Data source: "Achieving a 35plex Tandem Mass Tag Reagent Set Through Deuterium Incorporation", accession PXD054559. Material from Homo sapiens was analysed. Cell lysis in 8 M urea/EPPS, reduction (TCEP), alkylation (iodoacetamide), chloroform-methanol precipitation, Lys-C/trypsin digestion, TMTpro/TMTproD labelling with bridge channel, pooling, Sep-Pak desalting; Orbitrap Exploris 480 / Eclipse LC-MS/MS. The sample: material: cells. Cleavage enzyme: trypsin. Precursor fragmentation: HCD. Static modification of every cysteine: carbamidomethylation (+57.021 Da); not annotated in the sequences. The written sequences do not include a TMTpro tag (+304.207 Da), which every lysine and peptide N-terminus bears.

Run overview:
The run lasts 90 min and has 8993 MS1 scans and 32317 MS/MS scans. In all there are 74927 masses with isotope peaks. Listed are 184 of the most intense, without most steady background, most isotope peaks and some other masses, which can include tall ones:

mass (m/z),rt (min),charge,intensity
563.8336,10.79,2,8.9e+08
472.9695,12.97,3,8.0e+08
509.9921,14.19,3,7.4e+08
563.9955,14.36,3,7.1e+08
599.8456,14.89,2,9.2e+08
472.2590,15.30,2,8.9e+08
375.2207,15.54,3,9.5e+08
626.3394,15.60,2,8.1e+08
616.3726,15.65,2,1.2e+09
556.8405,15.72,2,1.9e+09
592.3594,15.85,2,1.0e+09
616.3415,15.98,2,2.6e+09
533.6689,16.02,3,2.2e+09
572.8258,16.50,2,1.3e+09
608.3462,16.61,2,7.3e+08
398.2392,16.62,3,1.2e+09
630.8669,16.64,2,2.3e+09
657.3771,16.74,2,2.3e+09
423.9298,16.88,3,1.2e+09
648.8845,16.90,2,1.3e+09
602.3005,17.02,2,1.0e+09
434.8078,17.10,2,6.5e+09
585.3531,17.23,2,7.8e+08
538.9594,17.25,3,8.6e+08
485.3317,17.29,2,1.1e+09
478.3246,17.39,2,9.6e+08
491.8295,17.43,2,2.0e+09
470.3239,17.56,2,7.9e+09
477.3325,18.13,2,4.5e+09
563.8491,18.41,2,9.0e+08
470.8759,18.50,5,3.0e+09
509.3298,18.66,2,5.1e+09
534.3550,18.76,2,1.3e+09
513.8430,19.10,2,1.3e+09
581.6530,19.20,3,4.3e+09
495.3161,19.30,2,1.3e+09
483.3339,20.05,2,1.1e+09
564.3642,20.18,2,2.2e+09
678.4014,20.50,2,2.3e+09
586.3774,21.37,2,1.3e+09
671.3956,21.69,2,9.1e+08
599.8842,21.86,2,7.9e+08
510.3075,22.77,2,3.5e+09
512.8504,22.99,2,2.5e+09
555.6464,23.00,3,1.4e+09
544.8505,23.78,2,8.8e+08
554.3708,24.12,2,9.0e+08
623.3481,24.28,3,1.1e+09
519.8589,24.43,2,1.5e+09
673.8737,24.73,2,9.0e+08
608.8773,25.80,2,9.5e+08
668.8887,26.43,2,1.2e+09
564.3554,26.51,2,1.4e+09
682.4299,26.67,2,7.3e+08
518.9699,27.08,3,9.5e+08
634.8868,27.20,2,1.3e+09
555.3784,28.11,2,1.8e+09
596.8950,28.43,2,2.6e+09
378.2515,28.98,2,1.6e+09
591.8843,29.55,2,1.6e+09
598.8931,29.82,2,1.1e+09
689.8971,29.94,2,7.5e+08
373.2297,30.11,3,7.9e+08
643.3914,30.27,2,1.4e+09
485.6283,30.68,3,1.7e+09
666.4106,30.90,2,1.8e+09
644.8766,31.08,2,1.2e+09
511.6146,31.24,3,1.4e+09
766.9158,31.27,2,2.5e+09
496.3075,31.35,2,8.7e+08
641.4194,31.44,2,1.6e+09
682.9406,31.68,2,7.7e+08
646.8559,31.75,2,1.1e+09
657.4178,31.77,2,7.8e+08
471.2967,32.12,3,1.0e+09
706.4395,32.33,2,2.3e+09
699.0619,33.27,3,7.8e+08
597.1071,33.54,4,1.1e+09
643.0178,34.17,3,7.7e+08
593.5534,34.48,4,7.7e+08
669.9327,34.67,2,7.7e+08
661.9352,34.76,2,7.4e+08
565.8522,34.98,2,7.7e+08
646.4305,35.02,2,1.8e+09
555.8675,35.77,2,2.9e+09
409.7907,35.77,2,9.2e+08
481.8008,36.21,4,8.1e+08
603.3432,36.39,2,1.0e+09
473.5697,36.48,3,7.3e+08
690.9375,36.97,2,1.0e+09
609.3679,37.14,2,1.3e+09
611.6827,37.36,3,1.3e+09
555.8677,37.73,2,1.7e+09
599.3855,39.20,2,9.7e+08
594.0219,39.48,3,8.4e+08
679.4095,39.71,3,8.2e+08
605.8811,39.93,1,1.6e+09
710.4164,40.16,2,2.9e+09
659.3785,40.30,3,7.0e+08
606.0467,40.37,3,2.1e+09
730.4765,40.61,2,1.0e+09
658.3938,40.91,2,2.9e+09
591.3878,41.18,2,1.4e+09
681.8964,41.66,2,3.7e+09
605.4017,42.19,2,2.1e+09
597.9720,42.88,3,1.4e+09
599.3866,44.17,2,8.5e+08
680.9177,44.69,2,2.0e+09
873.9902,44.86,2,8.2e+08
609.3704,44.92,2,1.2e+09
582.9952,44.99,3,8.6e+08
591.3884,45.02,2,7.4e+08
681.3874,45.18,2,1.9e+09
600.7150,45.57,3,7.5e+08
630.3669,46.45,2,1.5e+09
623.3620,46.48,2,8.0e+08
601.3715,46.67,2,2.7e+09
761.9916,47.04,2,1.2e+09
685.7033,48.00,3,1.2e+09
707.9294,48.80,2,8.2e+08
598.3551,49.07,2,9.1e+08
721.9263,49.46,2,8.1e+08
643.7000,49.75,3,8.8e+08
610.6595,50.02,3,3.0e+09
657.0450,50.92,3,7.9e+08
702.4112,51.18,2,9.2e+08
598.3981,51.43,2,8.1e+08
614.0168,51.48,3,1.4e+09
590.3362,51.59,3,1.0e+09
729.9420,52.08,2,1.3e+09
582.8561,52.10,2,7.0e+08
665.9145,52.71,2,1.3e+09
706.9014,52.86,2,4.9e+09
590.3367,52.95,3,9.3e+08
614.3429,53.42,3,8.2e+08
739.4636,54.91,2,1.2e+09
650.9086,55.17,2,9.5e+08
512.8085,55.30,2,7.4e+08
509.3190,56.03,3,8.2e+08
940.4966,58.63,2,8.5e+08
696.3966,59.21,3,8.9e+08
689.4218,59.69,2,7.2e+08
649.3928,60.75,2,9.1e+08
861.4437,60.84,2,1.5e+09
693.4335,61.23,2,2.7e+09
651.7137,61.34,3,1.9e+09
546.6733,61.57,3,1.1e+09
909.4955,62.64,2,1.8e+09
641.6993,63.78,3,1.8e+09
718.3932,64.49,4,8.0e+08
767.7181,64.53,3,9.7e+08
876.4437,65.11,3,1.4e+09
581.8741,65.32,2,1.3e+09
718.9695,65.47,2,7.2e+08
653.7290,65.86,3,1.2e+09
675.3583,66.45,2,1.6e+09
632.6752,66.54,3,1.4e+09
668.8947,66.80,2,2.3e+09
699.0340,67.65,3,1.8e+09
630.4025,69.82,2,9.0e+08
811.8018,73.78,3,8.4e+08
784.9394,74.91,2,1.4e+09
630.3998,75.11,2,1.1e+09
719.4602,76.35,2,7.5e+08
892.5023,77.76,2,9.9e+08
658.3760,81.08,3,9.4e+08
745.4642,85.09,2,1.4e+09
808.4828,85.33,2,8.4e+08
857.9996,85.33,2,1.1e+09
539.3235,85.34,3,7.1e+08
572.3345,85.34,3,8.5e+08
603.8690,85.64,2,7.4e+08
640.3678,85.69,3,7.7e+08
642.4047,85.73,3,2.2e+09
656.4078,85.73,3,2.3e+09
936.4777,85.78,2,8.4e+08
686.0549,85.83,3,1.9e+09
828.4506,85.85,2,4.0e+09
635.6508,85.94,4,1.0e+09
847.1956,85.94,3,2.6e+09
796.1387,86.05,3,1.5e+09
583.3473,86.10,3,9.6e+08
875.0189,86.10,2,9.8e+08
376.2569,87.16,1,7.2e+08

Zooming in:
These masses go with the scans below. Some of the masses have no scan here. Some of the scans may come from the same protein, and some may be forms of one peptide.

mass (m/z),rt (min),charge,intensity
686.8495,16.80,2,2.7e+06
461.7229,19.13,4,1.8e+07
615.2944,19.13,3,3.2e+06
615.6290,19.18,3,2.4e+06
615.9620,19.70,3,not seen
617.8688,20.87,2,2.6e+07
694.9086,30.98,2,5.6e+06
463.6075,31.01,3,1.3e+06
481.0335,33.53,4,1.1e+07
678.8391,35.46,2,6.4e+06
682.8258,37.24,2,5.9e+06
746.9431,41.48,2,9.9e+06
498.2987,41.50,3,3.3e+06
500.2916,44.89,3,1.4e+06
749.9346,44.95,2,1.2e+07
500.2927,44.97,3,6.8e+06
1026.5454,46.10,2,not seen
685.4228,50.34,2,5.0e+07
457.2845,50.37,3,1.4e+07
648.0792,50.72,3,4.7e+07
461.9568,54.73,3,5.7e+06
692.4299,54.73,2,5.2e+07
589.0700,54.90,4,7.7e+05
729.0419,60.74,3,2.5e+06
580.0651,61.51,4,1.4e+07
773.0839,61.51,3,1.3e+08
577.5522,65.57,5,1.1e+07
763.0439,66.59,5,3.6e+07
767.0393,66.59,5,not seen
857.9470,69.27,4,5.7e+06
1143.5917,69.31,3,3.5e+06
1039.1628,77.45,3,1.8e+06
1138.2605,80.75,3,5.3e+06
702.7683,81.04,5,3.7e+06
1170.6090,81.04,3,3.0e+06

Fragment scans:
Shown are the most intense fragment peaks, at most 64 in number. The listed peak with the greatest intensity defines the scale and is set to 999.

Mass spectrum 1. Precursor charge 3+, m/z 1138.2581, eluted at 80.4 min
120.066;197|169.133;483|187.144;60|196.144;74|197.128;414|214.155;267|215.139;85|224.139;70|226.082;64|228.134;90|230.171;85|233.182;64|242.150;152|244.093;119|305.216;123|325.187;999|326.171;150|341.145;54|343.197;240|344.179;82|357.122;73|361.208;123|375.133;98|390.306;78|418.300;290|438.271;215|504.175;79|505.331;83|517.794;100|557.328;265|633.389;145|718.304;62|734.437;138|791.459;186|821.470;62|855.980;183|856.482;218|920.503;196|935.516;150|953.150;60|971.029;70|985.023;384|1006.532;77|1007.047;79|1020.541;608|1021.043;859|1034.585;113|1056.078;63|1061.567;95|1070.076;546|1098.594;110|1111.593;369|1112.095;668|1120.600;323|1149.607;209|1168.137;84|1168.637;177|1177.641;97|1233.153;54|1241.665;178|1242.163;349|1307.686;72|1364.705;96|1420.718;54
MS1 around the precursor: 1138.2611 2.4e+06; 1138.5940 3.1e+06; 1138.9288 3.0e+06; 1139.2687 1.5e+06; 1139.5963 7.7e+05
What each peak is:
120.066  y1
361.208  y3
557.328  y5
418.300  b1
505.331  b2
633.389  b3
734.437  b4
821.470  b5
935.516  b6
1034.585  b7
1149.607  b8
791.459  b9²⁺
855.980  b10²⁺
920.503  b11²⁺
985.023  b12²⁺
1020.541  b13²⁺
1070.076  b14²⁺
1120.600  b15²⁺
1241.665  b17²⁺
215.139  y2-H2O
343.197  y3-H2O
344.179  y3-NH3
1061.567  b14-NH3²⁺
1111.593  b15-H2O²⁺
1112.095  b15-NH3²⁺
1168.137  b16-H2O²⁺
1168.637  b16-NH3²⁺
1233.153  b17-NH3²⁺
390.306  a1
169.133  int(PV-CO)
197.128  int(PV)
214.155  int(QL-CO)
226.082  int(NE-H2O)
228.134  int(VQ)
242.150  int(QL)
244.093  int(NE)
325.187  int(PVQ)
326.171  int(EPV)
341.145  int(NEP)
357.122  int(EMN-H2O)
375.133  int(EMN)
438.271  int(PVQL)
504.175  int(EMNE)
305.216  whole tag
856.482  b10²⁺+i
1021.043  b13²⁺+i
1242.163  b17²⁺+i
Potential peptides:
#1 LSQTSNVDKEEEAVTIEMNEPVQLT, probability 99%
Source protein: Proliferating cell nuclear antigen (PCNA, P12004)

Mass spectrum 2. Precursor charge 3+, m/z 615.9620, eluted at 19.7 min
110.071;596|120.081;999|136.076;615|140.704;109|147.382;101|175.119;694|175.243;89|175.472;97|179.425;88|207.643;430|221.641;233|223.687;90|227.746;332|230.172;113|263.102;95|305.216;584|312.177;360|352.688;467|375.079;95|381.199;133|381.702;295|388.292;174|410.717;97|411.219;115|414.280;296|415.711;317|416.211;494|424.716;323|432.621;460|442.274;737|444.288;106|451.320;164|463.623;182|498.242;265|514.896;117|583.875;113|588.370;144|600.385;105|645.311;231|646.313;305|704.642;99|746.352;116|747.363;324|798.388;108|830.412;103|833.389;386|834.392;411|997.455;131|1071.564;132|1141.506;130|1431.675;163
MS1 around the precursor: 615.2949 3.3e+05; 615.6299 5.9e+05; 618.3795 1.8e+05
What each peak is:
175.119  y1
312.177  y2
498.242  y4
645.311  y5
746.352  y6
833.389  y7
442.274  b1
221.641  b1²⁺
352.688  b3²⁺
381.199  b4²⁺
424.716  b5²⁺
830.412  b5-H2O
415.711  b5-H2O²⁺
414.280  a1
263.102  int(FD)
110.071  immonium H
120.081  immonium F
136.076  immonium Y
305.216  whole tag
381.702  b4²⁺+i
416.211  b5-H2O²⁺+i
646.313  y5+i
834.392  y7+i
Potential peptides:
#1 HFDGSYSTFGEHR isolated at M+2, probability 99%
Source protein: Alpha-2-macroglobulin (A2M, Q7SIH1, Bos taurus), a common contaminant

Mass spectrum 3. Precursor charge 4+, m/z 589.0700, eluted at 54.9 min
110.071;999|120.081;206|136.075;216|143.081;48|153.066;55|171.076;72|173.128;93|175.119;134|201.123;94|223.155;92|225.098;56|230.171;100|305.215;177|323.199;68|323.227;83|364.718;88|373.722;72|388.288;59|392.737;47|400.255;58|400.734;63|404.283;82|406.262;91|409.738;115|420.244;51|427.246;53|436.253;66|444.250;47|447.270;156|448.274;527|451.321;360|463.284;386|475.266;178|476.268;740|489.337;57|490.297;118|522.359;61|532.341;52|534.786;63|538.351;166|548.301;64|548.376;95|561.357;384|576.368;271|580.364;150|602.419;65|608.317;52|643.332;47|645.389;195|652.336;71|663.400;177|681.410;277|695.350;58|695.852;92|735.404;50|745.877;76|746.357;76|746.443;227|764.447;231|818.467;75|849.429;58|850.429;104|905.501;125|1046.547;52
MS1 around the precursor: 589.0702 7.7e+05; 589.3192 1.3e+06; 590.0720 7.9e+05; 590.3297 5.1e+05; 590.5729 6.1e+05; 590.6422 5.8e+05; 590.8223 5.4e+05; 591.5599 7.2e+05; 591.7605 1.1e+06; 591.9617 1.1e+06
What each peak is:
451.321  y1
580.364  y2
681.410  y3
818.467  y4
409.738  y4²⁺
905.501  y5
534.786  y6²⁺
608.317  y7²⁺
695.350  y9²⁺
745.877  y10²⁺
406.262  b1
463.284  b2
576.368  b3
663.400  b4
764.447  b5
400.734  y4-H2O²⁺
444.250  y5-H2O²⁺
645.389  b4-H2O
746.443  b5-H2O
548.376  a3
173.128  int(LS-CO)
201.123  int(LS)
225.098  int(SH)
110.071  immonium H
120.081  immonium F
136.075  immonium Y
305.215  whole tag
695.852  y9²⁺+i
Potential peptides:
#1 TGLSTVTSSFYSHTEK, probability 99%
Source protein: Centrosome-associated protein ALMS1 (ALMS1, Q8TCU4)

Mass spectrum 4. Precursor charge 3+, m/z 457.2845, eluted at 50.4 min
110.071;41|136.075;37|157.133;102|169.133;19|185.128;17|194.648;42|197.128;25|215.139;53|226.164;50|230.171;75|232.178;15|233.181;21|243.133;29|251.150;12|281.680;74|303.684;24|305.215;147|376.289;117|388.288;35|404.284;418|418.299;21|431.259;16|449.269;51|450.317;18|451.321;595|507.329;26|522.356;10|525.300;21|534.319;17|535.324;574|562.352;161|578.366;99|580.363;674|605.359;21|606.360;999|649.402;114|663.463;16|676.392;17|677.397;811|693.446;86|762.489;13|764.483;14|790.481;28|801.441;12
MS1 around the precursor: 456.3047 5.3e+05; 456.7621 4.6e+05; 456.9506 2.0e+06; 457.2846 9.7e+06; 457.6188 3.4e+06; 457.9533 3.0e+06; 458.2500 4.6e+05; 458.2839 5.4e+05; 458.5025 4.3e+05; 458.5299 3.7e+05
What each peak is:
451.321  y1
226.164  y1²⁺
580.363  y2
693.446  y3
764.483  y4
404.284  b1
535.324  b2
606.360  b3
677.397  b4
790.481  b5
562.352  y2-H2O
281.680  y2-H2O²⁺
376.289  a1
507.329  a2
578.366  a3
649.402  a4
762.489  a5
157.133  int(AI-CO)
185.128  int(AI)
215.139  int(IE-CO)
243.133  int(IE)
305.215  whole tag
Potential peptides:
#1 VMAAIEK, probability 99%
Source protein: B-cell CLL/lymphoma 7 protein family member A (BCL7A, Q4VC05) (or a close relative)

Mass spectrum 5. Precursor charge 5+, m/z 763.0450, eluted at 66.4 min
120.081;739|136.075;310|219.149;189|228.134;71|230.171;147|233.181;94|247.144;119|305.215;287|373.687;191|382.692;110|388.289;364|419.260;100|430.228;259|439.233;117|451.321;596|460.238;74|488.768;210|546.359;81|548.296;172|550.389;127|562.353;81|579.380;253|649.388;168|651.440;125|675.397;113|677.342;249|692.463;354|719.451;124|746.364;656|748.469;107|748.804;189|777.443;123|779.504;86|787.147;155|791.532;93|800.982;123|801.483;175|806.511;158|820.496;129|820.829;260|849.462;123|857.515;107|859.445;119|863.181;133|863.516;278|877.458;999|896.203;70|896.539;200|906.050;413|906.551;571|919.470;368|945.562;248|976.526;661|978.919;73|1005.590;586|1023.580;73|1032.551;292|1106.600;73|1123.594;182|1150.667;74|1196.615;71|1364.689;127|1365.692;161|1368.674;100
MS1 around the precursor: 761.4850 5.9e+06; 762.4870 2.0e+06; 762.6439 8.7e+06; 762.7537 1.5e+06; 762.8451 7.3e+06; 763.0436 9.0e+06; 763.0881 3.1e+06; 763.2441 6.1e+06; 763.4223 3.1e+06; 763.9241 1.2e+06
What each peak is:
451.321  y1
550.389  y2
651.440  y3
1005.590  y6
719.451  y7²⁺
800.982  y8²⁺
906.050  y10²⁺
748.469  y11³⁺
820.496  y13³⁺
863.181  y14³⁺
896.203  y15³⁺
419.260  b1
548.296  b2
677.342  b3
877.458  b5
976.526  b6
1123.594  b7
746.364  b4-H2O
859.445  b5-H2O
849.462  a5
219.149  int(VF-CO)
228.134  int(VQ)
247.144  int(VF)
649.388  int(TDK)
777.443  int(QTDK)
806.511  int(KPIY)
120.081  immonium F
136.075  immonium Y
305.215  whole tag
748.804  y11³⁺+i
801.483  y8²⁺+i
820.829  y13³⁺+i
863.516  y14³⁺+i
896.539  y15³⁺+i
906.551  y10²⁺+i
Potential peptides:
#1 NEESLVFVQTDKPIYKPEQTVK isolated at M+2, probability 98%
Source protein: Alpha-2-macroglobulin (A2M, Q7SIH1, Bos taurus), a common contaminant

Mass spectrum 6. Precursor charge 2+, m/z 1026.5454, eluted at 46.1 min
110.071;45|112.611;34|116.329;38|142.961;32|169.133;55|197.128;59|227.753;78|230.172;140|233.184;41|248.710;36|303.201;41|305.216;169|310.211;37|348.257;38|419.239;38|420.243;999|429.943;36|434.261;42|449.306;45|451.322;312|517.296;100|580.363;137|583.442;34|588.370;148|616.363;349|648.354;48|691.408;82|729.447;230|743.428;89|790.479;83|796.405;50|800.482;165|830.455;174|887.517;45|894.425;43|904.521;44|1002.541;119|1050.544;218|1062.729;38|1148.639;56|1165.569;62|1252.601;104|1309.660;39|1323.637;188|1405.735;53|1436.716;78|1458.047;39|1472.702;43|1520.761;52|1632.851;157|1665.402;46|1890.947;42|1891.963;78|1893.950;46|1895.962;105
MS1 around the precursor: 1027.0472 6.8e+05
What each peak is:
451.322  y1
580.363  y2
743.428  y3
830.455  y4
1050.544  y6
1165.569  y7
1252.601  y8
1323.637  y9
1436.716  y10
1632.851  y12
420.243  b1
517.296  b2
616.363  b3
729.447  b4
800.482  b5
887.517  b6
1002.541  b7
1309.660  b10
588.370  a3
169.133  int(PV-CO)
197.128  int(PV)
310.211  int(PVI)
305.216  whole tag
Potential peptides:
#1 DPVIASDGYSYEK, probability 99%
Source protein: WD repeat, SAM and U-box domain-containing protein 1 (WDSUB1, Q8N9V3)

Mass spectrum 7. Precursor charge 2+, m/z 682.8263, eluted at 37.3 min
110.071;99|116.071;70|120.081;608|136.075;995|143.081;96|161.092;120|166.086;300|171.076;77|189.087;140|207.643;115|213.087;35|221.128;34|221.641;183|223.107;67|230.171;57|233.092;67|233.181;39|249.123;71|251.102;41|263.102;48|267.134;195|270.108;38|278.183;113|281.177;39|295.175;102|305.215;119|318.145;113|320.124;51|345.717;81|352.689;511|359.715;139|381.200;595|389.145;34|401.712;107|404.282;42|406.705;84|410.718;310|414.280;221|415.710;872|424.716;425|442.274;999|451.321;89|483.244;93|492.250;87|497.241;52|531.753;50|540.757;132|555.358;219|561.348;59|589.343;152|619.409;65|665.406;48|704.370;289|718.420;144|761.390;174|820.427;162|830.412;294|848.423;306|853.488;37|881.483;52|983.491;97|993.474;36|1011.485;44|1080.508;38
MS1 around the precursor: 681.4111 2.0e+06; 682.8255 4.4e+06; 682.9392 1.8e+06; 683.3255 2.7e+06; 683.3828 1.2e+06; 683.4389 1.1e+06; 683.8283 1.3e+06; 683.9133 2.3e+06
What each peak is:
166.086  y1
267.134  y2
442.274  b1
589.343  b2
704.370  b3
761.390  b4
381.200  b4²⁺
848.423  b5
424.716  b5²⁺
1011.485  b6
249.123  y2-H2O
830.412  b5-H2O
415.710  b5-H2O²⁺
993.474  b6-H2O
497.241  b6-H2O²⁺
1080.508  b7-H2O
540.757  b7-H2O²⁺
414.280  a1
561.348  a2
820.427  a5
983.491  a6
161.092  int(ST-CO)
171.076  int(ST-H2O)
189.087  int(ST)
223.107  int(SY-CO)
233.092  int(SY-H2O)
251.102  int(SY)
263.102  int(FD)
320.124  int(FDG)
110.071  immonium H
120.081  immonium F
136.075  immonium Y
305.215  whole tag
Potential peptides:
#1 HFDGSYSTF, probability 99%
Source protein: Alpha-2-macroglobulin (A2M, Q7SIH1, Bos taurus), a common contaminant

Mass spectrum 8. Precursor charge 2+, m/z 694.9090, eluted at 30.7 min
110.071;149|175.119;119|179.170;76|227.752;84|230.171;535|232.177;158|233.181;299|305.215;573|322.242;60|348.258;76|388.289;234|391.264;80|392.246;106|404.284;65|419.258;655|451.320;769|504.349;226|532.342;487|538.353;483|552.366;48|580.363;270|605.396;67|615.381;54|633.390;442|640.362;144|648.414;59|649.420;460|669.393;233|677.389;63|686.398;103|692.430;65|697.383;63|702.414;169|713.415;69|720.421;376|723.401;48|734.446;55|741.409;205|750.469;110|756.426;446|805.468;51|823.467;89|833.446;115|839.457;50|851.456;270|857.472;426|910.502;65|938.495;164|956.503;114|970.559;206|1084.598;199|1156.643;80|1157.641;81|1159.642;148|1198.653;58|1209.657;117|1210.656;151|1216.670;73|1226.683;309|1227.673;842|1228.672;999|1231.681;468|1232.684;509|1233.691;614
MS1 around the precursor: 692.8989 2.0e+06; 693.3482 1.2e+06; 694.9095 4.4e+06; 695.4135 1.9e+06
What each peak is:
451.320  y1
538.353  y2
669.393  y3
756.426  y4
857.472  y5
970.559  y6
419.258  b1
532.342  b2
633.390  b3
720.421  b4
851.456  b5
938.495  b6
839.457  y5-H2O
615.381  b3-H2O
702.414  b4-H2O
833.446  b5-H2O
391.264  a1
504.349  a2
605.396  a3
692.430  a4
823.467  a5
910.502  a6
686.398  p-NH3²⁺
305.215  whole tag
Potential peptides:
#1 NLTSMSK, probability 99%
Source protein: Proliferating cell nuclear antigen (PCNA, P12004)

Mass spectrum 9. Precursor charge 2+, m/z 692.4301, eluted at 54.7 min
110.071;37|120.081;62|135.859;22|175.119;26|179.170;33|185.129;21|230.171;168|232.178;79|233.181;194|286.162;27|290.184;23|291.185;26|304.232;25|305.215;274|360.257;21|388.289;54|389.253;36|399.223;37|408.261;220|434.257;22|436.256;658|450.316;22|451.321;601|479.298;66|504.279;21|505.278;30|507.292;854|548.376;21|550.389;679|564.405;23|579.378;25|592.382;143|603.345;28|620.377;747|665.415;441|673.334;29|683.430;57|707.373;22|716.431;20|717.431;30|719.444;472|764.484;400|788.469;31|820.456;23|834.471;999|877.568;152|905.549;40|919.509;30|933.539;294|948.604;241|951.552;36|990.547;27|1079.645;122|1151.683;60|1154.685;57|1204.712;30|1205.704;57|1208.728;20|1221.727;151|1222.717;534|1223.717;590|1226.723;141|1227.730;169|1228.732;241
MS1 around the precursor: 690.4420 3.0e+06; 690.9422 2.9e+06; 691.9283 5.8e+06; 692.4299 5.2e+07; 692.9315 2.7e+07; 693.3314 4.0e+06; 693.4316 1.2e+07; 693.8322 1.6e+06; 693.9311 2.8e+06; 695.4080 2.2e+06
What each peak is:
451.321  y1
550.389  y2
665.415  y3
764.484  y4
877.568  y5
948.604  y6
436.256  b1
507.292  b2
620.377  b3
719.444  b4
834.471  b5
933.539  b6
408.261  a1
479.298  a2
592.382  a3
905.549  a6
683.430  p-H2O²⁺
185.129  int(AI)
399.223  int(AIVD)
305.215  whole tag
Potential peptides:
#1 MAIVDVK, probability 99%
Source protein: Alpha-2-macroglobulin (A2M, Q7SIH1, Bos taurus), a common contaminant

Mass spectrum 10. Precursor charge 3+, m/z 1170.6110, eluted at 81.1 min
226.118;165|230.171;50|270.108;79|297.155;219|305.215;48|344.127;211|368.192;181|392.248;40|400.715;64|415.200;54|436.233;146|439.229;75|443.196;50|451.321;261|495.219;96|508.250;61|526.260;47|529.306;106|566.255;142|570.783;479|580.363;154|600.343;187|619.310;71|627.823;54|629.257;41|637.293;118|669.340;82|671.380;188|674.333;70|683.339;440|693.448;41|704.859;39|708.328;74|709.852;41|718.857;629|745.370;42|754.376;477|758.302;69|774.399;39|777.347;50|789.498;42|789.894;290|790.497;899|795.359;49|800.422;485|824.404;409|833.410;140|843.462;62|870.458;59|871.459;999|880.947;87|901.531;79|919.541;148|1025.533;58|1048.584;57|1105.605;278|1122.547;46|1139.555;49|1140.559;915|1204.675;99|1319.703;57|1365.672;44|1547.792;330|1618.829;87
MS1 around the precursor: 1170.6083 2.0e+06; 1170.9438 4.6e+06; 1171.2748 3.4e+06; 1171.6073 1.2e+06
What each peak is:
451.321  y1
580.363  y2
693.448  y3
790.497  y4
919.541  y5
1048.584  y6
1105.605  y7
1204.675  y8
1319.703  y9
1547.792  y11
774.399  y11²⁺
1618.829  y12
392.248  b1
529.306  b2
600.343  b3
671.380  b4
800.422  b5
400.715  b5²⁺
871.459  b6
436.233  b6²⁺
1025.533  b8
1140.559  b9
570.783  b9²⁺
619.310  b10²⁺
1365.672  b11
683.339  b11²⁺
718.857  b12²⁺
754.376  b13²⁺
789.894  b14²⁺
833.410  b15²⁺
901.531  y5-H2O
1122.547  b9-H2O
674.333  b11-H2O²⁺
709.852  b12-H2O²⁺
745.370  b13-H2O²⁺
824.404  b15-H2O²⁺
880.947  b16-H2O²⁺
843.462  a6
226.118  int(PQ)
270.108  int(PGD)
297.155  int(PQA)
344.127  int(PMD)
368.192  int(PQAA)
439.229  int(PQAAA)
443.196  int(PMDV)
495.219  int(PGDPQ)
526.260  int(PQAAAS)
566.255  int(PGDPQA)
629.257  int(PMDVGE)
305.215  whole tag
Potential peptides:
#1 SHAAEAPGDPQAAASLLAPMDVGEEPLEK, probability 99%
Source protein: Ectonucleotide pyrophosphatase/phosphodiesterase family member 1 (ENPP1, P22413)

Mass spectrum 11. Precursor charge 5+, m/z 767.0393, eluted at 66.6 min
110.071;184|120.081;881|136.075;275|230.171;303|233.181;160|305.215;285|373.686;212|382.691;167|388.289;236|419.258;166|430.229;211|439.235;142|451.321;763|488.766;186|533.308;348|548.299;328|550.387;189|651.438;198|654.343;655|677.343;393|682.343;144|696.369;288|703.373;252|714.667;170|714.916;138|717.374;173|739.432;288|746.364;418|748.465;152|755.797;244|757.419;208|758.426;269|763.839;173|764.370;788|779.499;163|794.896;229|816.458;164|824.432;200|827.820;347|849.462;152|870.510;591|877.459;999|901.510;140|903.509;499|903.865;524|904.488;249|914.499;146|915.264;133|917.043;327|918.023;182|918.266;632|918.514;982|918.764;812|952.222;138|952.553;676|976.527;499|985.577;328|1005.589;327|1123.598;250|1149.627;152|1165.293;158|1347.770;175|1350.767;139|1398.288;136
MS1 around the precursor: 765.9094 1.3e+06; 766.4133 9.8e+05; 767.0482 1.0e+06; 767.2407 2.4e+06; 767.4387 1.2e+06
What each peak is:
451.321  y1
550.387  y2
651.438  y3
779.499  y4
1005.589  y6
748.465  y11³⁺
827.820  y13³⁺
870.510  y14³⁺
952.553  y16³⁺
985.577  y17³⁺
419.258  b1
548.299  b2
677.343  b3
764.370  b4
877.459  b5
976.527  b6
1123.598  b7
746.364  b4-H2O
849.462  a5
120.081  immonium F
136.075  immonium Y
305.215  whole tag
Potential peptides:
#1 NEESLVFVQTDKPIYKPEQTVK plus a sodium ion in place of a proton (+21.982 Da), site not determined, probability 90%
Source protein: Alpha-2-macroglobulin (A2M, Q7SIH1, Bos taurus), a common contaminant

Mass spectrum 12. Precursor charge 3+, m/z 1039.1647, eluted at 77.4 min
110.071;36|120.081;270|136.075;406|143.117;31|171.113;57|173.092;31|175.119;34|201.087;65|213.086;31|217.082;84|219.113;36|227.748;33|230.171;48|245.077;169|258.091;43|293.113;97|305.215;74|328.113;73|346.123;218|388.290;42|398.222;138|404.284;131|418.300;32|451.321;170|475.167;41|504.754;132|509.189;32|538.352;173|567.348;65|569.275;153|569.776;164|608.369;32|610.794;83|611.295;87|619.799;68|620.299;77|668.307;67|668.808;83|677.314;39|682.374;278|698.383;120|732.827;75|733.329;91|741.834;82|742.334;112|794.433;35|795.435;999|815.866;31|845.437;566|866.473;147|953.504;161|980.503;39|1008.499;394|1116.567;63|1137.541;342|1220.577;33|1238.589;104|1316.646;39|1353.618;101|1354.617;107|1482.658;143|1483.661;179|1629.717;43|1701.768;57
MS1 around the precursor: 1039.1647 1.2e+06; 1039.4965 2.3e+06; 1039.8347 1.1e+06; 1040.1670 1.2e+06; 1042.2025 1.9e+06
What each peak is:
451.321  y1
538.352  y2
698.383  y3
795.435  y4
398.222  y4²⁺
866.473  y5
953.504  y6
1116.567  y7
1316.646  y9
404.284  b1
567.348  b2
682.374  b3
845.437  b4
1008.499  b5
1137.541  b6
1238.589  b7
1353.618  b8
1482.658  b9
1629.717  b10
1220.577  b7-H2O
980.503  a5
143.117  int(AV-CO)
171.113  int(AV)
173.092  int(AE-CO)
201.087  int(AE)
217.082  int(TD)
219.113  int(FA)
245.077  int(DE)
258.091  int(PC)
293.113  int(YE)
328.113  int(ETD-H2O)
346.123  int(ETD)
475.167  int(ETDE)
509.189  int(YETD)
120.081  immonium F
136.075  immonium Y
305.215  whole tag
1354.617  b8+i
1483.661  b9+i
Potential peptides:
#1 VYDYYETDEFAVAEYSAPCSK, probability 99%
Source protein: Alpha-2-macroglobulin (A2M, Q7SIH1, Bos taurus), a common contaminant

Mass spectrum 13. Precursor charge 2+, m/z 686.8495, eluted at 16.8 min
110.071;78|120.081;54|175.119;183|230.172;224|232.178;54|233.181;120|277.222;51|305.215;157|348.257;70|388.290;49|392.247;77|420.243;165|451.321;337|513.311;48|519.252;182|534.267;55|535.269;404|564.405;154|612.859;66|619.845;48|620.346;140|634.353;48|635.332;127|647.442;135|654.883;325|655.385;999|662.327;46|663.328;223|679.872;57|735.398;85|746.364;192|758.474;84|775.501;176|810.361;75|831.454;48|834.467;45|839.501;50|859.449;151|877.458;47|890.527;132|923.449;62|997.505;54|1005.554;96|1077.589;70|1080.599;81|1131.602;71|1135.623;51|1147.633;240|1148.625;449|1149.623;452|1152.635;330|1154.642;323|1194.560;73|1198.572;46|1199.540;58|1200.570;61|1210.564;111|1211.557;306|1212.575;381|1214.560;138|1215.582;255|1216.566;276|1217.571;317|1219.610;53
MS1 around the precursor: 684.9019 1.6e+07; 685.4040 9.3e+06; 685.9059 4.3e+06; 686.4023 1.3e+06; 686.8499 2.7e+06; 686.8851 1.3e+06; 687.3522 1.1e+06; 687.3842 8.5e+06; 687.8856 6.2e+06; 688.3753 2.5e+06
What each peak is:
175.119  y1
392.247  b1
634.353  b3
735.398  b4
834.467  b5
1198.572  b8
120.081  immonium F
305.215  whole tag
Potential peptides:
#1 SQNTVFCGR, probability 90%
Source protein: THO complex subunit 1 (THOC1, Q96FV9)

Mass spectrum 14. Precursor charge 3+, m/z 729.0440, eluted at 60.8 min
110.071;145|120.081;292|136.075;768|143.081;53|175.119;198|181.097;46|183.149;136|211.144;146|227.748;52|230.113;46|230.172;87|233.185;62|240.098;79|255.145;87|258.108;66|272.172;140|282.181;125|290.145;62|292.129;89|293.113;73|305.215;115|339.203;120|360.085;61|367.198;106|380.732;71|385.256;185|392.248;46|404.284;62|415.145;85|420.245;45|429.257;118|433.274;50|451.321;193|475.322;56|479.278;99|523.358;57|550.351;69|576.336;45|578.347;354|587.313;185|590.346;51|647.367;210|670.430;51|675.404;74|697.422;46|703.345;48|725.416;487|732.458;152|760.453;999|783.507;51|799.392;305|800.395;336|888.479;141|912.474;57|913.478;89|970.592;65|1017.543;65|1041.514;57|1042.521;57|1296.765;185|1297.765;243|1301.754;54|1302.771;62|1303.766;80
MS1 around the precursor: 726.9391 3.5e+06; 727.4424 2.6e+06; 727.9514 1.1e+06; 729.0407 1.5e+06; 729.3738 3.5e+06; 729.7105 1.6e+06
What each peak is:
175.119  y1
272.172  y2
385.256  y3
587.313  y5
799.392  y7
912.474  y8
1041.514  y9
392.248  b1
479.278  b2
578.347  b3
725.416  b4
888.479  b5
255.145  y2-NH3
550.351  a3
697.422  a4
415.145  int(PDSD)
120.081  immonium F
136.075  immonium Y
305.215  whole tag
1042.521  y9+i
Potential peptides:
#1 SSVFYQQELPDSDLPR, probability 99%
Source protein: Centrosome-associated protein ALMS1 (ALMS1, Q8TCU4)

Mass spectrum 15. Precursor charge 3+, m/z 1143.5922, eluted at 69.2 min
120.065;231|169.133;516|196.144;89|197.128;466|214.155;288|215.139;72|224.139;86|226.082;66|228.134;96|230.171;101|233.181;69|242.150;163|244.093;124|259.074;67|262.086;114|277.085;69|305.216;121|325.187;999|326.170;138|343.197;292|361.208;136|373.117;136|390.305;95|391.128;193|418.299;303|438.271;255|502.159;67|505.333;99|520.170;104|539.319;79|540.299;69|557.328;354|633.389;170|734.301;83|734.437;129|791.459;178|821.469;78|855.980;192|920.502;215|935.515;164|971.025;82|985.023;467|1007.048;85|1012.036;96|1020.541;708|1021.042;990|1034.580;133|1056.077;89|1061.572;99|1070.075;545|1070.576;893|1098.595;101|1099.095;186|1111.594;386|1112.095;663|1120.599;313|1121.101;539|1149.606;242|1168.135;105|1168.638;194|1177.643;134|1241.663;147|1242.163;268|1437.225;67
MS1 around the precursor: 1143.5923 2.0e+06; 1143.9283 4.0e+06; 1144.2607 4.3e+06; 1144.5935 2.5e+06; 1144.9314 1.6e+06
Compared with scan 1, this peptide measures about 16.00 Da heavier. The peaks in common include that scan's b12²⁺, b13²⁺, b14²⁺, b15²⁺, b17²⁺, y1, y3 and y5.
What each peak is:
120.065  y1
361.208  y3
557.328  y5
418.299  b1
505.333  b2
633.389  b3
734.437  b4
821.469  b5
935.515  b6
1034.580  b7
1149.606  b8
791.459  b9²⁺
855.980  b10²⁺
920.502  b11²⁺
985.023  b12²⁺
1020.541  b13²⁺
1070.075  b14²⁺
1120.599  b15²⁺
1241.663  b17²⁺
215.139  y2-H2O
343.197  y3-H2O
539.319  y5-H2O
540.299  y5-NH3
1012.036  b13-NH3²⁺
1111.594  b15-H2O²⁺
1112.095  b15-NH3²⁺
1168.135  b16-H2O²⁺
1168.638  b16-NH3²⁺
390.305  a1
169.133  int(PV-CO)
197.128  int(PV)
214.155  int(QL-CO)
226.082  int(NE-H2O)
228.134  int(VQ)
242.150  int(QL)
244.093  int(NE)
259.074  int(EM[+15.9949]-H2O)
262.086  int(M[+15.9949]N)
277.085  int(EM[+15.9949])
325.187  int(PVQ)
326.170  int(EPV)
373.117  int(EM[+15.9949]N-H2O)
391.128  int(EM[+15.9949]N)
438.271  int(PVQL)
520.170  int(EM[+15.9949]NE)
305.216  whole tag
1021.042  b13²⁺+i
1070.576  b14²⁺+i
1121.101  b15²⁺+i
1242.163  b17²⁺+i
Potential peptides:
#1 LSQTSNVDKEEEAVTIEM[+15.9949]NEPVQLT, probability 99%
Source protein: Proliferating cell nuclear antigen (PCNA, P12004)

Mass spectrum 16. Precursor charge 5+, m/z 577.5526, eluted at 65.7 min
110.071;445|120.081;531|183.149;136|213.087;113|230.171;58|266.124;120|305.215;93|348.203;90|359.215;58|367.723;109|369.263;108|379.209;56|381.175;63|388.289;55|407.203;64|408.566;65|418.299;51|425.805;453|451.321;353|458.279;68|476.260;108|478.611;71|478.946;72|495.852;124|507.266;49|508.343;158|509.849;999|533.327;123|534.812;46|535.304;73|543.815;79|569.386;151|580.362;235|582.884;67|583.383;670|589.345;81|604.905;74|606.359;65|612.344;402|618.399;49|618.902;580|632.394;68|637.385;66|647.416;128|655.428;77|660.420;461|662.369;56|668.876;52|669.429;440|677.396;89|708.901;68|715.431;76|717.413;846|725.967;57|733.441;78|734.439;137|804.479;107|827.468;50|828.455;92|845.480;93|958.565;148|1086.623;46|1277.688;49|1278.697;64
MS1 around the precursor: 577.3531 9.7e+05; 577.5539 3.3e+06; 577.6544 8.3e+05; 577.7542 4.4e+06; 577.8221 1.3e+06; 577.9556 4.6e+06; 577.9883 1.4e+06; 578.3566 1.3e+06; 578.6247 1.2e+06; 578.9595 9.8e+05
What each peak is:
451.321  y1
580.362  y2
359.215  y3²⁺
845.480  y4
958.565  y5
1086.623  y6
543.815  y6²⁺
612.344  y7²⁺
408.566  y7³⁺
478.611  y9³⁺
369.263  b1²⁺
425.805  b2²⁺
509.849  b4²⁺
583.383  b5²⁺
618.902  b6²⁺
669.429  b7²⁺
725.967  b8²⁺
827.468  y4-H2O
828.455  y4-NH3
534.812  y6-H2O²⁺
535.304  y6-NH3²⁺
708.901  y9-NH3²⁺
660.420  b7-H2O²⁺
266.124  int(HQ)
348.203  int(PIH)
379.209  int(IHQ)
476.260  int(PIHQ)
507.266  int(HQLQ)
589.345  int(PIHQL)
110.071  immonium H
120.081  immonium F
305.215  whole tag
478.946  y9³⁺+i
Potential peptides:
#1 KLPAFATIPIHQLQHEK, probability 99%
Source protein: E3 ubiquitin-protein ligase ZNF598 (ZNF598, Q86UK7)

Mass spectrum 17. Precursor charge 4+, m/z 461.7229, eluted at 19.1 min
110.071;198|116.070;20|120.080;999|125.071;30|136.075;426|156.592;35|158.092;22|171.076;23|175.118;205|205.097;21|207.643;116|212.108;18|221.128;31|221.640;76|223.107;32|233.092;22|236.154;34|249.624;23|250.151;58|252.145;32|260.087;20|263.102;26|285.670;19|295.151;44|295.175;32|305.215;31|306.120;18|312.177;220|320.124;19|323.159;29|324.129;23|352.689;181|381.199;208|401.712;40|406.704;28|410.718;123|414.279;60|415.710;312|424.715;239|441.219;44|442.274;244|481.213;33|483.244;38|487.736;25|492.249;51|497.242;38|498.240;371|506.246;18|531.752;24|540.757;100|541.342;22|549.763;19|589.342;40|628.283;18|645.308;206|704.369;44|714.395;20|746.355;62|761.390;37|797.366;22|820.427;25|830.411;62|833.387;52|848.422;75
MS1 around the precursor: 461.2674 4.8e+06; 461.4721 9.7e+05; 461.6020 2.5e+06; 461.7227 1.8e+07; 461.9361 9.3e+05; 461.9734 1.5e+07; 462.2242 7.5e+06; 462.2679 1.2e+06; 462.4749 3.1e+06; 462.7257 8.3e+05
Against scan 7, this peptide measures about 479.22 Da heavier. Recurring here: that scan's b1, b2, b3, b4, b4²⁺, b5 and b5²⁺. Moved by the same mass: scan 7's y1 to 645.308 (y5 here), y2 to 746.355 (y6 here).
What each peak is:
175.118  y1
312.177  y2
156.592  y2²⁺
441.219  y3
498.240  y4
249.624  y4²⁺
645.308  y5
323.159  y5²⁺
746.355  y6
833.387  y7
442.274  b1
221.640  b1²⁺
589.342  b2
295.175  b2²⁺
704.369  b3
352.689  b3²⁺
761.390  b4
381.199  b4²⁺
848.422  b5
424.715  b5²⁺
506.246  b6²⁺
549.763  b7²⁺
158.092  y1-NH3
295.151  y2-NH3
212.108  y3-H2O²⁺
481.213  y4-NH3
830.411  b5-H2O
415.710  b5-H2O²⁺
497.242  b6-H2O²⁺
540.757  b7-H2O²⁺
414.279  a1
820.427  a5
205.097  int(FG)
260.087  int(DGS)
263.102  int(FD)
306.120  int(GEH-H2O)
320.124  int(FDG)
324.129  int(GEH)
110.071  immonium H
120.080  immonium F
136.075  immonium Y
305.215  whole tag
Potential peptides:
#1 HFDGSYSTFGEHR, probability 99%
Source protein: Alpha-2-macroglobulin (A2M, Q7SIH1, Bos taurus), a common contaminant

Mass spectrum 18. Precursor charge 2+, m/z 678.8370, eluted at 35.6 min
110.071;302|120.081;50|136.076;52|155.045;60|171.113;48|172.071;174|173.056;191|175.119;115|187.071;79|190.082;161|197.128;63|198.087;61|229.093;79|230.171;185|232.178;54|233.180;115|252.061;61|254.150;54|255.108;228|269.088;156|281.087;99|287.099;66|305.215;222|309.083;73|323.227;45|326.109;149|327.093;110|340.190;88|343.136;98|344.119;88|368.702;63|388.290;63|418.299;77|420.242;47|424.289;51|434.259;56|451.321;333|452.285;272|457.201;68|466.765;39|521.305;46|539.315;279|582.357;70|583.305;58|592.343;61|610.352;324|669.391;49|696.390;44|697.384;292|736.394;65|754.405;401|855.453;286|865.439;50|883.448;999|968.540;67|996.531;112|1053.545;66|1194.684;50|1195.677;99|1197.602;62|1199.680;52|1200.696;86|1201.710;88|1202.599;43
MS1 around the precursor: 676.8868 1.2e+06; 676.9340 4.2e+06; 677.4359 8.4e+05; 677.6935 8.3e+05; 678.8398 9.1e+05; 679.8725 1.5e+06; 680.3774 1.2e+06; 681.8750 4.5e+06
What each peak is:
190.082  y2
452.285  b1
539.315  b2
610.352  b3
697.384  b4
754.405  b5
883.448  b6
996.531  b7
1053.545  b8
172.071  y2-H2O
173.056  y2-NH3
287.099  y3-NH3
343.136  y4-H2O
344.119  y4-NH3
457.201  y5-NH3
521.305  b2-H2O
592.343  b3-H2O
736.394  b5-H2O
865.439  b6-H2O
424.289  a1
582.357  a3
669.391  a4
855.453  a6
968.540  a7
171.113  int(LG)
187.071  int(GE)
229.093  int(GNG)
120.081  immonium F
305.215  whole tag
Potential peptides:
#1 FSASGELGNGN, probability 99%
Source protein: Proliferating cell nuclear antigen (PCNA, P12004)

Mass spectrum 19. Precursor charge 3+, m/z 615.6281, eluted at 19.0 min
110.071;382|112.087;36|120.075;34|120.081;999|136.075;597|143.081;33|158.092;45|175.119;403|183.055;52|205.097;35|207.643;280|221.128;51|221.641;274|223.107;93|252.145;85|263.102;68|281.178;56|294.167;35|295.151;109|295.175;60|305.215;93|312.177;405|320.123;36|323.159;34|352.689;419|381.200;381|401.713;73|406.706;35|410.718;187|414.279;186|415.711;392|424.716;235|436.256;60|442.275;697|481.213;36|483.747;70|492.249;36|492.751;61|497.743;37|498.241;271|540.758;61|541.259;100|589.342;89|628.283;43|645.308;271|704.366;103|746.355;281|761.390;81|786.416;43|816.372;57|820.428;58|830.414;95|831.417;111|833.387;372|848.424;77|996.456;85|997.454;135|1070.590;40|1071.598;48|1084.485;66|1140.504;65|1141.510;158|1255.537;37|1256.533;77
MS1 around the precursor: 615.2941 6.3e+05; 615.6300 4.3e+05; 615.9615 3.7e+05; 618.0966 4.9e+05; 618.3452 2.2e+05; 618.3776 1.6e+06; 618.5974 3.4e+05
What each peak is:
175.119  y1
312.177  y2
498.241  y4
645.308  y5
323.159  y5²⁺
746.355  y6
833.387  y7
996.456  y8
1140.504  y10
1255.537  y11
442.275  b1
221.641  b1²⁺
589.342  b2
295.175  b2²⁺
704.366  b3
352.689  b3²⁺
761.390  b4
381.200  b4²⁺
848.424  b5
424.716  b5²⁺
158.092  y1-NH3
294.167  y2-H2O
295.151  y2-NH3
481.213  y4-NH3
628.283  y5-NH3
816.372  y7-NH3
830.414  b5-H2O
415.711  b5-H2O²⁺
540.758  b7-H2O²⁺
414.279  a1
820.428  a5
205.097  int(FG)
263.102  int(FD)
320.123  int(FDG)
110.071  immonium H
112.087  immonium R-NH3
120.081  immonium F
136.075  immonium Y
305.215  whole tag
541.259  b7-H2O²⁺+i
831.417  b5-H2O+i
997.454  y8+i
1141.510  y10+i
1256.533  y11+i
Potential peptides:
#1 HFDGSYSTFGEHR isolated at M+1, probability 99%
Source protein: Alpha-2-macroglobulin (A2M, Q7SIH1, Bos taurus), a common contaminant

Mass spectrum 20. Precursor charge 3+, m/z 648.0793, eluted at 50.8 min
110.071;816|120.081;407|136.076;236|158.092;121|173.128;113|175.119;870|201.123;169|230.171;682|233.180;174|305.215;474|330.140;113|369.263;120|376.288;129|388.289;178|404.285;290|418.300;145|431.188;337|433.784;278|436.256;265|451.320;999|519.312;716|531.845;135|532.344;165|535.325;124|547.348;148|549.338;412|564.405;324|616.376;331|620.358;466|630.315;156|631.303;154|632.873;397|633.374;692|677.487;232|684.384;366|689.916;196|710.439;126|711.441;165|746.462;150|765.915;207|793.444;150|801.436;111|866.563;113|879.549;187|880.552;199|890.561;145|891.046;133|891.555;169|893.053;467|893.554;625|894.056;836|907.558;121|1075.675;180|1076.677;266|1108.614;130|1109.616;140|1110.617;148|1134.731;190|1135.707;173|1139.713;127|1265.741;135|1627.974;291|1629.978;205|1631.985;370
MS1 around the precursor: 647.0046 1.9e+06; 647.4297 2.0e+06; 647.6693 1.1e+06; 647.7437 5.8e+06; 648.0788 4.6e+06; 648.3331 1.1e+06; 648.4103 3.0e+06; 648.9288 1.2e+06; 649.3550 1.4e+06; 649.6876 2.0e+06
What each peak is:
451.320  y1
564.405  y2
677.487  y3
879.549  y5
1075.675  y7
369.263  b1²⁺
866.563  b2
433.784  b2²⁺
531.845  b4²⁺
632.873  b6²⁺
305.215  whole tag
532.344  b4²⁺+i
633.374  b6²⁺+i
880.552  y5+i
1076.677  y7+i
Potential peptides:
#1 KEPVSDILK isolated at M+1, probability 99%
Source protein: Ectonucleotide pyrophosphatase/phosphodiesterase family member 1 (ENPP1, P22413)

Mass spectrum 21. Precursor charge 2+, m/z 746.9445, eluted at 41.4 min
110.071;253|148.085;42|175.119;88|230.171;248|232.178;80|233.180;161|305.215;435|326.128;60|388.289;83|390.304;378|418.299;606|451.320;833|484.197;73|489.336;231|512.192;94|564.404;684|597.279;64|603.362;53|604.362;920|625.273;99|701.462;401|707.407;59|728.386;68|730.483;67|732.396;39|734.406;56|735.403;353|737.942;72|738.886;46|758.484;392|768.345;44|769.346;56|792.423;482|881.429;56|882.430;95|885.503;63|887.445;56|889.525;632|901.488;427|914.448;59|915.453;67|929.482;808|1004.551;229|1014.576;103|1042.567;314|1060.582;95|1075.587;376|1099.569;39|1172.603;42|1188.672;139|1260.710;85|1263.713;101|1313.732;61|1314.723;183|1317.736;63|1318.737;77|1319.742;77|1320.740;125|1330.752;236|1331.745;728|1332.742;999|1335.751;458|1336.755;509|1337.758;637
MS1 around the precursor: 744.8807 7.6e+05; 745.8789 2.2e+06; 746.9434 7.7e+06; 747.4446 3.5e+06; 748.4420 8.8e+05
What each peak is:
451.320  y1
564.404  y2
701.462  y3
758.484  y4
889.525  y5
1004.551  y6
1075.587  y7
418.299  b1
489.336  b2
604.362  b3
735.403  b4
792.423  b5
929.482  b6
1042.567  b7
390.304  a1
707.407  a4
901.488  a6
1014.576  a7
737.942  p-H2O²⁺
326.128  int(MGH)
110.071  immonium H
305.215  whole tag
Potential peptides:
#1 IADMGHLK, probability 99%
Source protein: Proliferating cell nuclear antigen (PCNA, P12004)

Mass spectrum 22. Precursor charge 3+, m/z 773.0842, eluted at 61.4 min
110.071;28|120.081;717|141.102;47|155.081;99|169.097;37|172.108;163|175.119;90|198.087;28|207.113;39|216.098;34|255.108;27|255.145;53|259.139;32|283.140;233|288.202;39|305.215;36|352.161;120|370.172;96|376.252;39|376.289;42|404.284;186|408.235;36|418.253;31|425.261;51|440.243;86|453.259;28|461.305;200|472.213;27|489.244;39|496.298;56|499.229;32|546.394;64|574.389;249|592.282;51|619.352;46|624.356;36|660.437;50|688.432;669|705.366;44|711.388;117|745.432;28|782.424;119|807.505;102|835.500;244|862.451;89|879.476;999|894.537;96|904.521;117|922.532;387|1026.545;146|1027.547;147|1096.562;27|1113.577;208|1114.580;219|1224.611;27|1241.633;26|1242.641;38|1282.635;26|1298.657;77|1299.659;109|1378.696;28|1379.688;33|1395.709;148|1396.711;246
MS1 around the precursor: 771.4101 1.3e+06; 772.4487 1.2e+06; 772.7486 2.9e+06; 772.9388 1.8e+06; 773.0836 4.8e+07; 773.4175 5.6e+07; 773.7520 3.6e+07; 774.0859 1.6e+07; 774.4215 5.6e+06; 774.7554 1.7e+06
What each peak is:
175.119  y1
288.202  y2
425.261  y3
496.298  y4
624.356  y5
711.388  y6
782.424  y7
879.476  y8
440.243  y8²⁺
1026.545  y9
1113.577  y10
1241.633  y11
1298.657  y12
1395.709  y13
404.284  b1
461.305  b2
574.389  b3
688.432  b4
835.500  b5
922.532  b6
408.235  y3-NH3
862.451  y8-NH3
1224.611  y11-NH3
1378.696  y13-NH3
904.521  b6-H2O
376.289  a1
546.394  a3
660.437  a4
807.505  a5
894.537  a6
141.102  int(PA-CO)
155.081  int(PG)
169.097  int(PA)
198.087  int(QS-H2O)
216.098  int(QS)
283.140  int(PGQ)
370.172  int(SPGQ)
592.282  int(PASQAH)
110.071  immonium H
120.081  immonium F
305.215  whole tag
1027.547  y9+i
1114.580  y10+i
1242.641  y11+i
1299.659  y12+i
1379.688  y13-NH3+i
1396.711  y13+i
Potential peptides:
#1 VGLNFSPGQSFPASQAHLR, probability 99%
Source protein: Alpha-2-macroglobulin (A2M, Q7SIH1, Bos taurus), a common contaminant

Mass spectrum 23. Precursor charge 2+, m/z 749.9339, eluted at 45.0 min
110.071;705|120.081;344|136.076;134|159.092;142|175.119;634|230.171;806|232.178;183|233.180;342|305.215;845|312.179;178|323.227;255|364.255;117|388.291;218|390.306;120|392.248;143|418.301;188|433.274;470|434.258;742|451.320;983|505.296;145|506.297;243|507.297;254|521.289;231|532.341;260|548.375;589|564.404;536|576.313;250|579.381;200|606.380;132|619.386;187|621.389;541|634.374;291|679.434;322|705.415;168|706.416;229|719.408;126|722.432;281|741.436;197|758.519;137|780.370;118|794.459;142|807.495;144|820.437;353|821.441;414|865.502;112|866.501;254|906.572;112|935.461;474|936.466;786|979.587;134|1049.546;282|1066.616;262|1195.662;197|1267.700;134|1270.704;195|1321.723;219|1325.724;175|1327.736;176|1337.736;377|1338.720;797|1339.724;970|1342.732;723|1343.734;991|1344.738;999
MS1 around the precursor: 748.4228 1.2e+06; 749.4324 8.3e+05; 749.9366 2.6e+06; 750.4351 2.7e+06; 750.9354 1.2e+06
What each peak is:
451.320  y1
564.404  y2
679.434  y3
794.459  y4
865.502  y5
434.258  b1
521.289  b2
634.374  b3
705.415  b4
820.437  b5
935.461  b6
606.380  a3
305.215  whole tag
Potential peptides:
#1 ESLADDLK, probability 99%
Source protein: WD repeat, SAM and U-box domain-containing protein 1 (WDSUB1, Q8N9V3)

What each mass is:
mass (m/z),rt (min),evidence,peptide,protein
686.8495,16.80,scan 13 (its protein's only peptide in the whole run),SQNTVFCGR,THOC1 (rests on one peptide)
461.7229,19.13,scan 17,HFDGSYSTFGEHR,"A2M of Bos taurus, a contaminant"
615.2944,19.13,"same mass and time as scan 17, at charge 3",HFDGSYSTFGEHR,"A2M of Bos taurus, a contaminant"
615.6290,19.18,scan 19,HFDGSYSTFGEHR isolated at M+1,"A2M of Bos taurus, a contaminant"
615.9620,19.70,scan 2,HFDGSYSTFGEHR isolated at M+2,"A2M of Bos taurus, a contaminant"
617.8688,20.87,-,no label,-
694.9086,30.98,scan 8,NLTSMSK,PCNA
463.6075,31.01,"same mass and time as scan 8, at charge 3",NLTSMSK,PCNA
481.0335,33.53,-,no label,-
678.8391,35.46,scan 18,FSASGELGNGN,PCNA
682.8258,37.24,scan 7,HFDGSYSTF,"A2M of Bos taurus, a contaminant"
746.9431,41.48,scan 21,IADMGHLK,PCNA
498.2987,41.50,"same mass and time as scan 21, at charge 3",IADMGHLK,PCNA
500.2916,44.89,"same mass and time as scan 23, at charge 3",ESLADDLK,WDSUB1
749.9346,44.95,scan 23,ESLADDLK,WDSUB1
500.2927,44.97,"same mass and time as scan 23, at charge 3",ESLADDLK,WDSUB1
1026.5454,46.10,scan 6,DPVIASDGYSYEK,WDSUB1
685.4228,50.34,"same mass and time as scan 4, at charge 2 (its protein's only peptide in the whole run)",VMAAIEK,BCL7A (or a close relative) (rests on one peptide)
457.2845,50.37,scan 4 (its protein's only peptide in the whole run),VMAAIEK,BCL7A (or a close relative) (rests on one peptide)
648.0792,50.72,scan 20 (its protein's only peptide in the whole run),KEPVSDILK isolated at M+1,ENPP1 (rests on one peptide)
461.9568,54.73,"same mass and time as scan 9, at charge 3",MAIVDVK,"A2M of Bos taurus, a contaminant"
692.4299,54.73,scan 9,MAIVDVK,"A2M of Bos taurus, a contaminant"
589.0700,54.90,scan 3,TGLSTVTSSFYSHTEK,ALMS1
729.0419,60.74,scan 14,SSVFYQQELPDSDLPR,ALMS1
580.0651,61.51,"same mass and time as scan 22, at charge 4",VGLNFSPGQSFPASQAHLR,"A2M of Bos taurus, a contaminant"
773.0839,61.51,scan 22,VGLNFSPGQSFPASQAHLR,"A2M of Bos taurus, a contaminant"
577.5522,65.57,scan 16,KLPAFATIPIHQLQHEK,ZNF598
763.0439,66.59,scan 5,NEESLVFVQTDKPIYKPEQTVK isolated at M+2,"A2M of Bos taurus, a contaminant"
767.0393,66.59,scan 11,NEESLVFVQTDKPIYKPEQTVK with a sodium ion in place of a proton (+21.982 Da); the site is not settled,"A2M of Bos taurus, a contaminant"
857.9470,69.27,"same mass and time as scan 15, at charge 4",LSQTSNVDKEEEAVTIEM[+15.9949]NEPVQLT,PCNA
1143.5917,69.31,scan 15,LSQTSNVDKEEEAVTIEM[+15.9949]NEPVQLT,PCNA
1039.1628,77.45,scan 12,VYDYYETDEFAVAEYSAPCSK,"A2M of Bos taurus, a contaminant"
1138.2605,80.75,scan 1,LSQTSNVDKEEEAVTIEMNEPVQLT,PCNA
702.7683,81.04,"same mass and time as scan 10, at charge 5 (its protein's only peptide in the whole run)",SHAAEAPGDPQAAASLLAPMDVGEEPLEK,ENPP1 (rests on one peptide)
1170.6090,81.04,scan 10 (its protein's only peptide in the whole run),SHAAEAPGDPQAAASLLAPMDVGEEPLEK,ENPP1 (rests on one peptide)

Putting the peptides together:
- Scans 1, 8, 15, 18 and 21: 4 peptides of Proliferating cell nuclear antigen (PCNA, P12004). These scans cover residues 71-77, 169-179, 182-206 and 241-248 of its 261 residues.
- Scans 2, 5, 7, 9, 11, 12, 17, 19 and 22: 6 peptides of Alpha-2-macroglobulin (A2M, Q7SIH1, Bos taurus), a common contaminant. These scans cover residues 124-145, 568-586, 1057-1069, 1415-1421 and 1485-1505 of its 1510 residues.
- Scans 3 and 14: 2 peptides of Centrosome-associated protein ALMS1 (ALMS1, Q8TCU4). These scans cover residues 961-976 and 1749-1764 of its 4168 residues.
- Scans 6 and 23: 2 peptides of WD repeat, SAM and U-box domain-containing protein 1 (WDSUB1, Q8N9V3). These scans cover residues 369-376 and 419-431 of its 476 residues.
- Scans 10 and 20: 2 peptides of Ectonucleotide pyrophosphatase/phosphodiesterase family member 1 (ENPP1, P22413). These scans cover residues 34-62 and 905-913 of its 925 residues.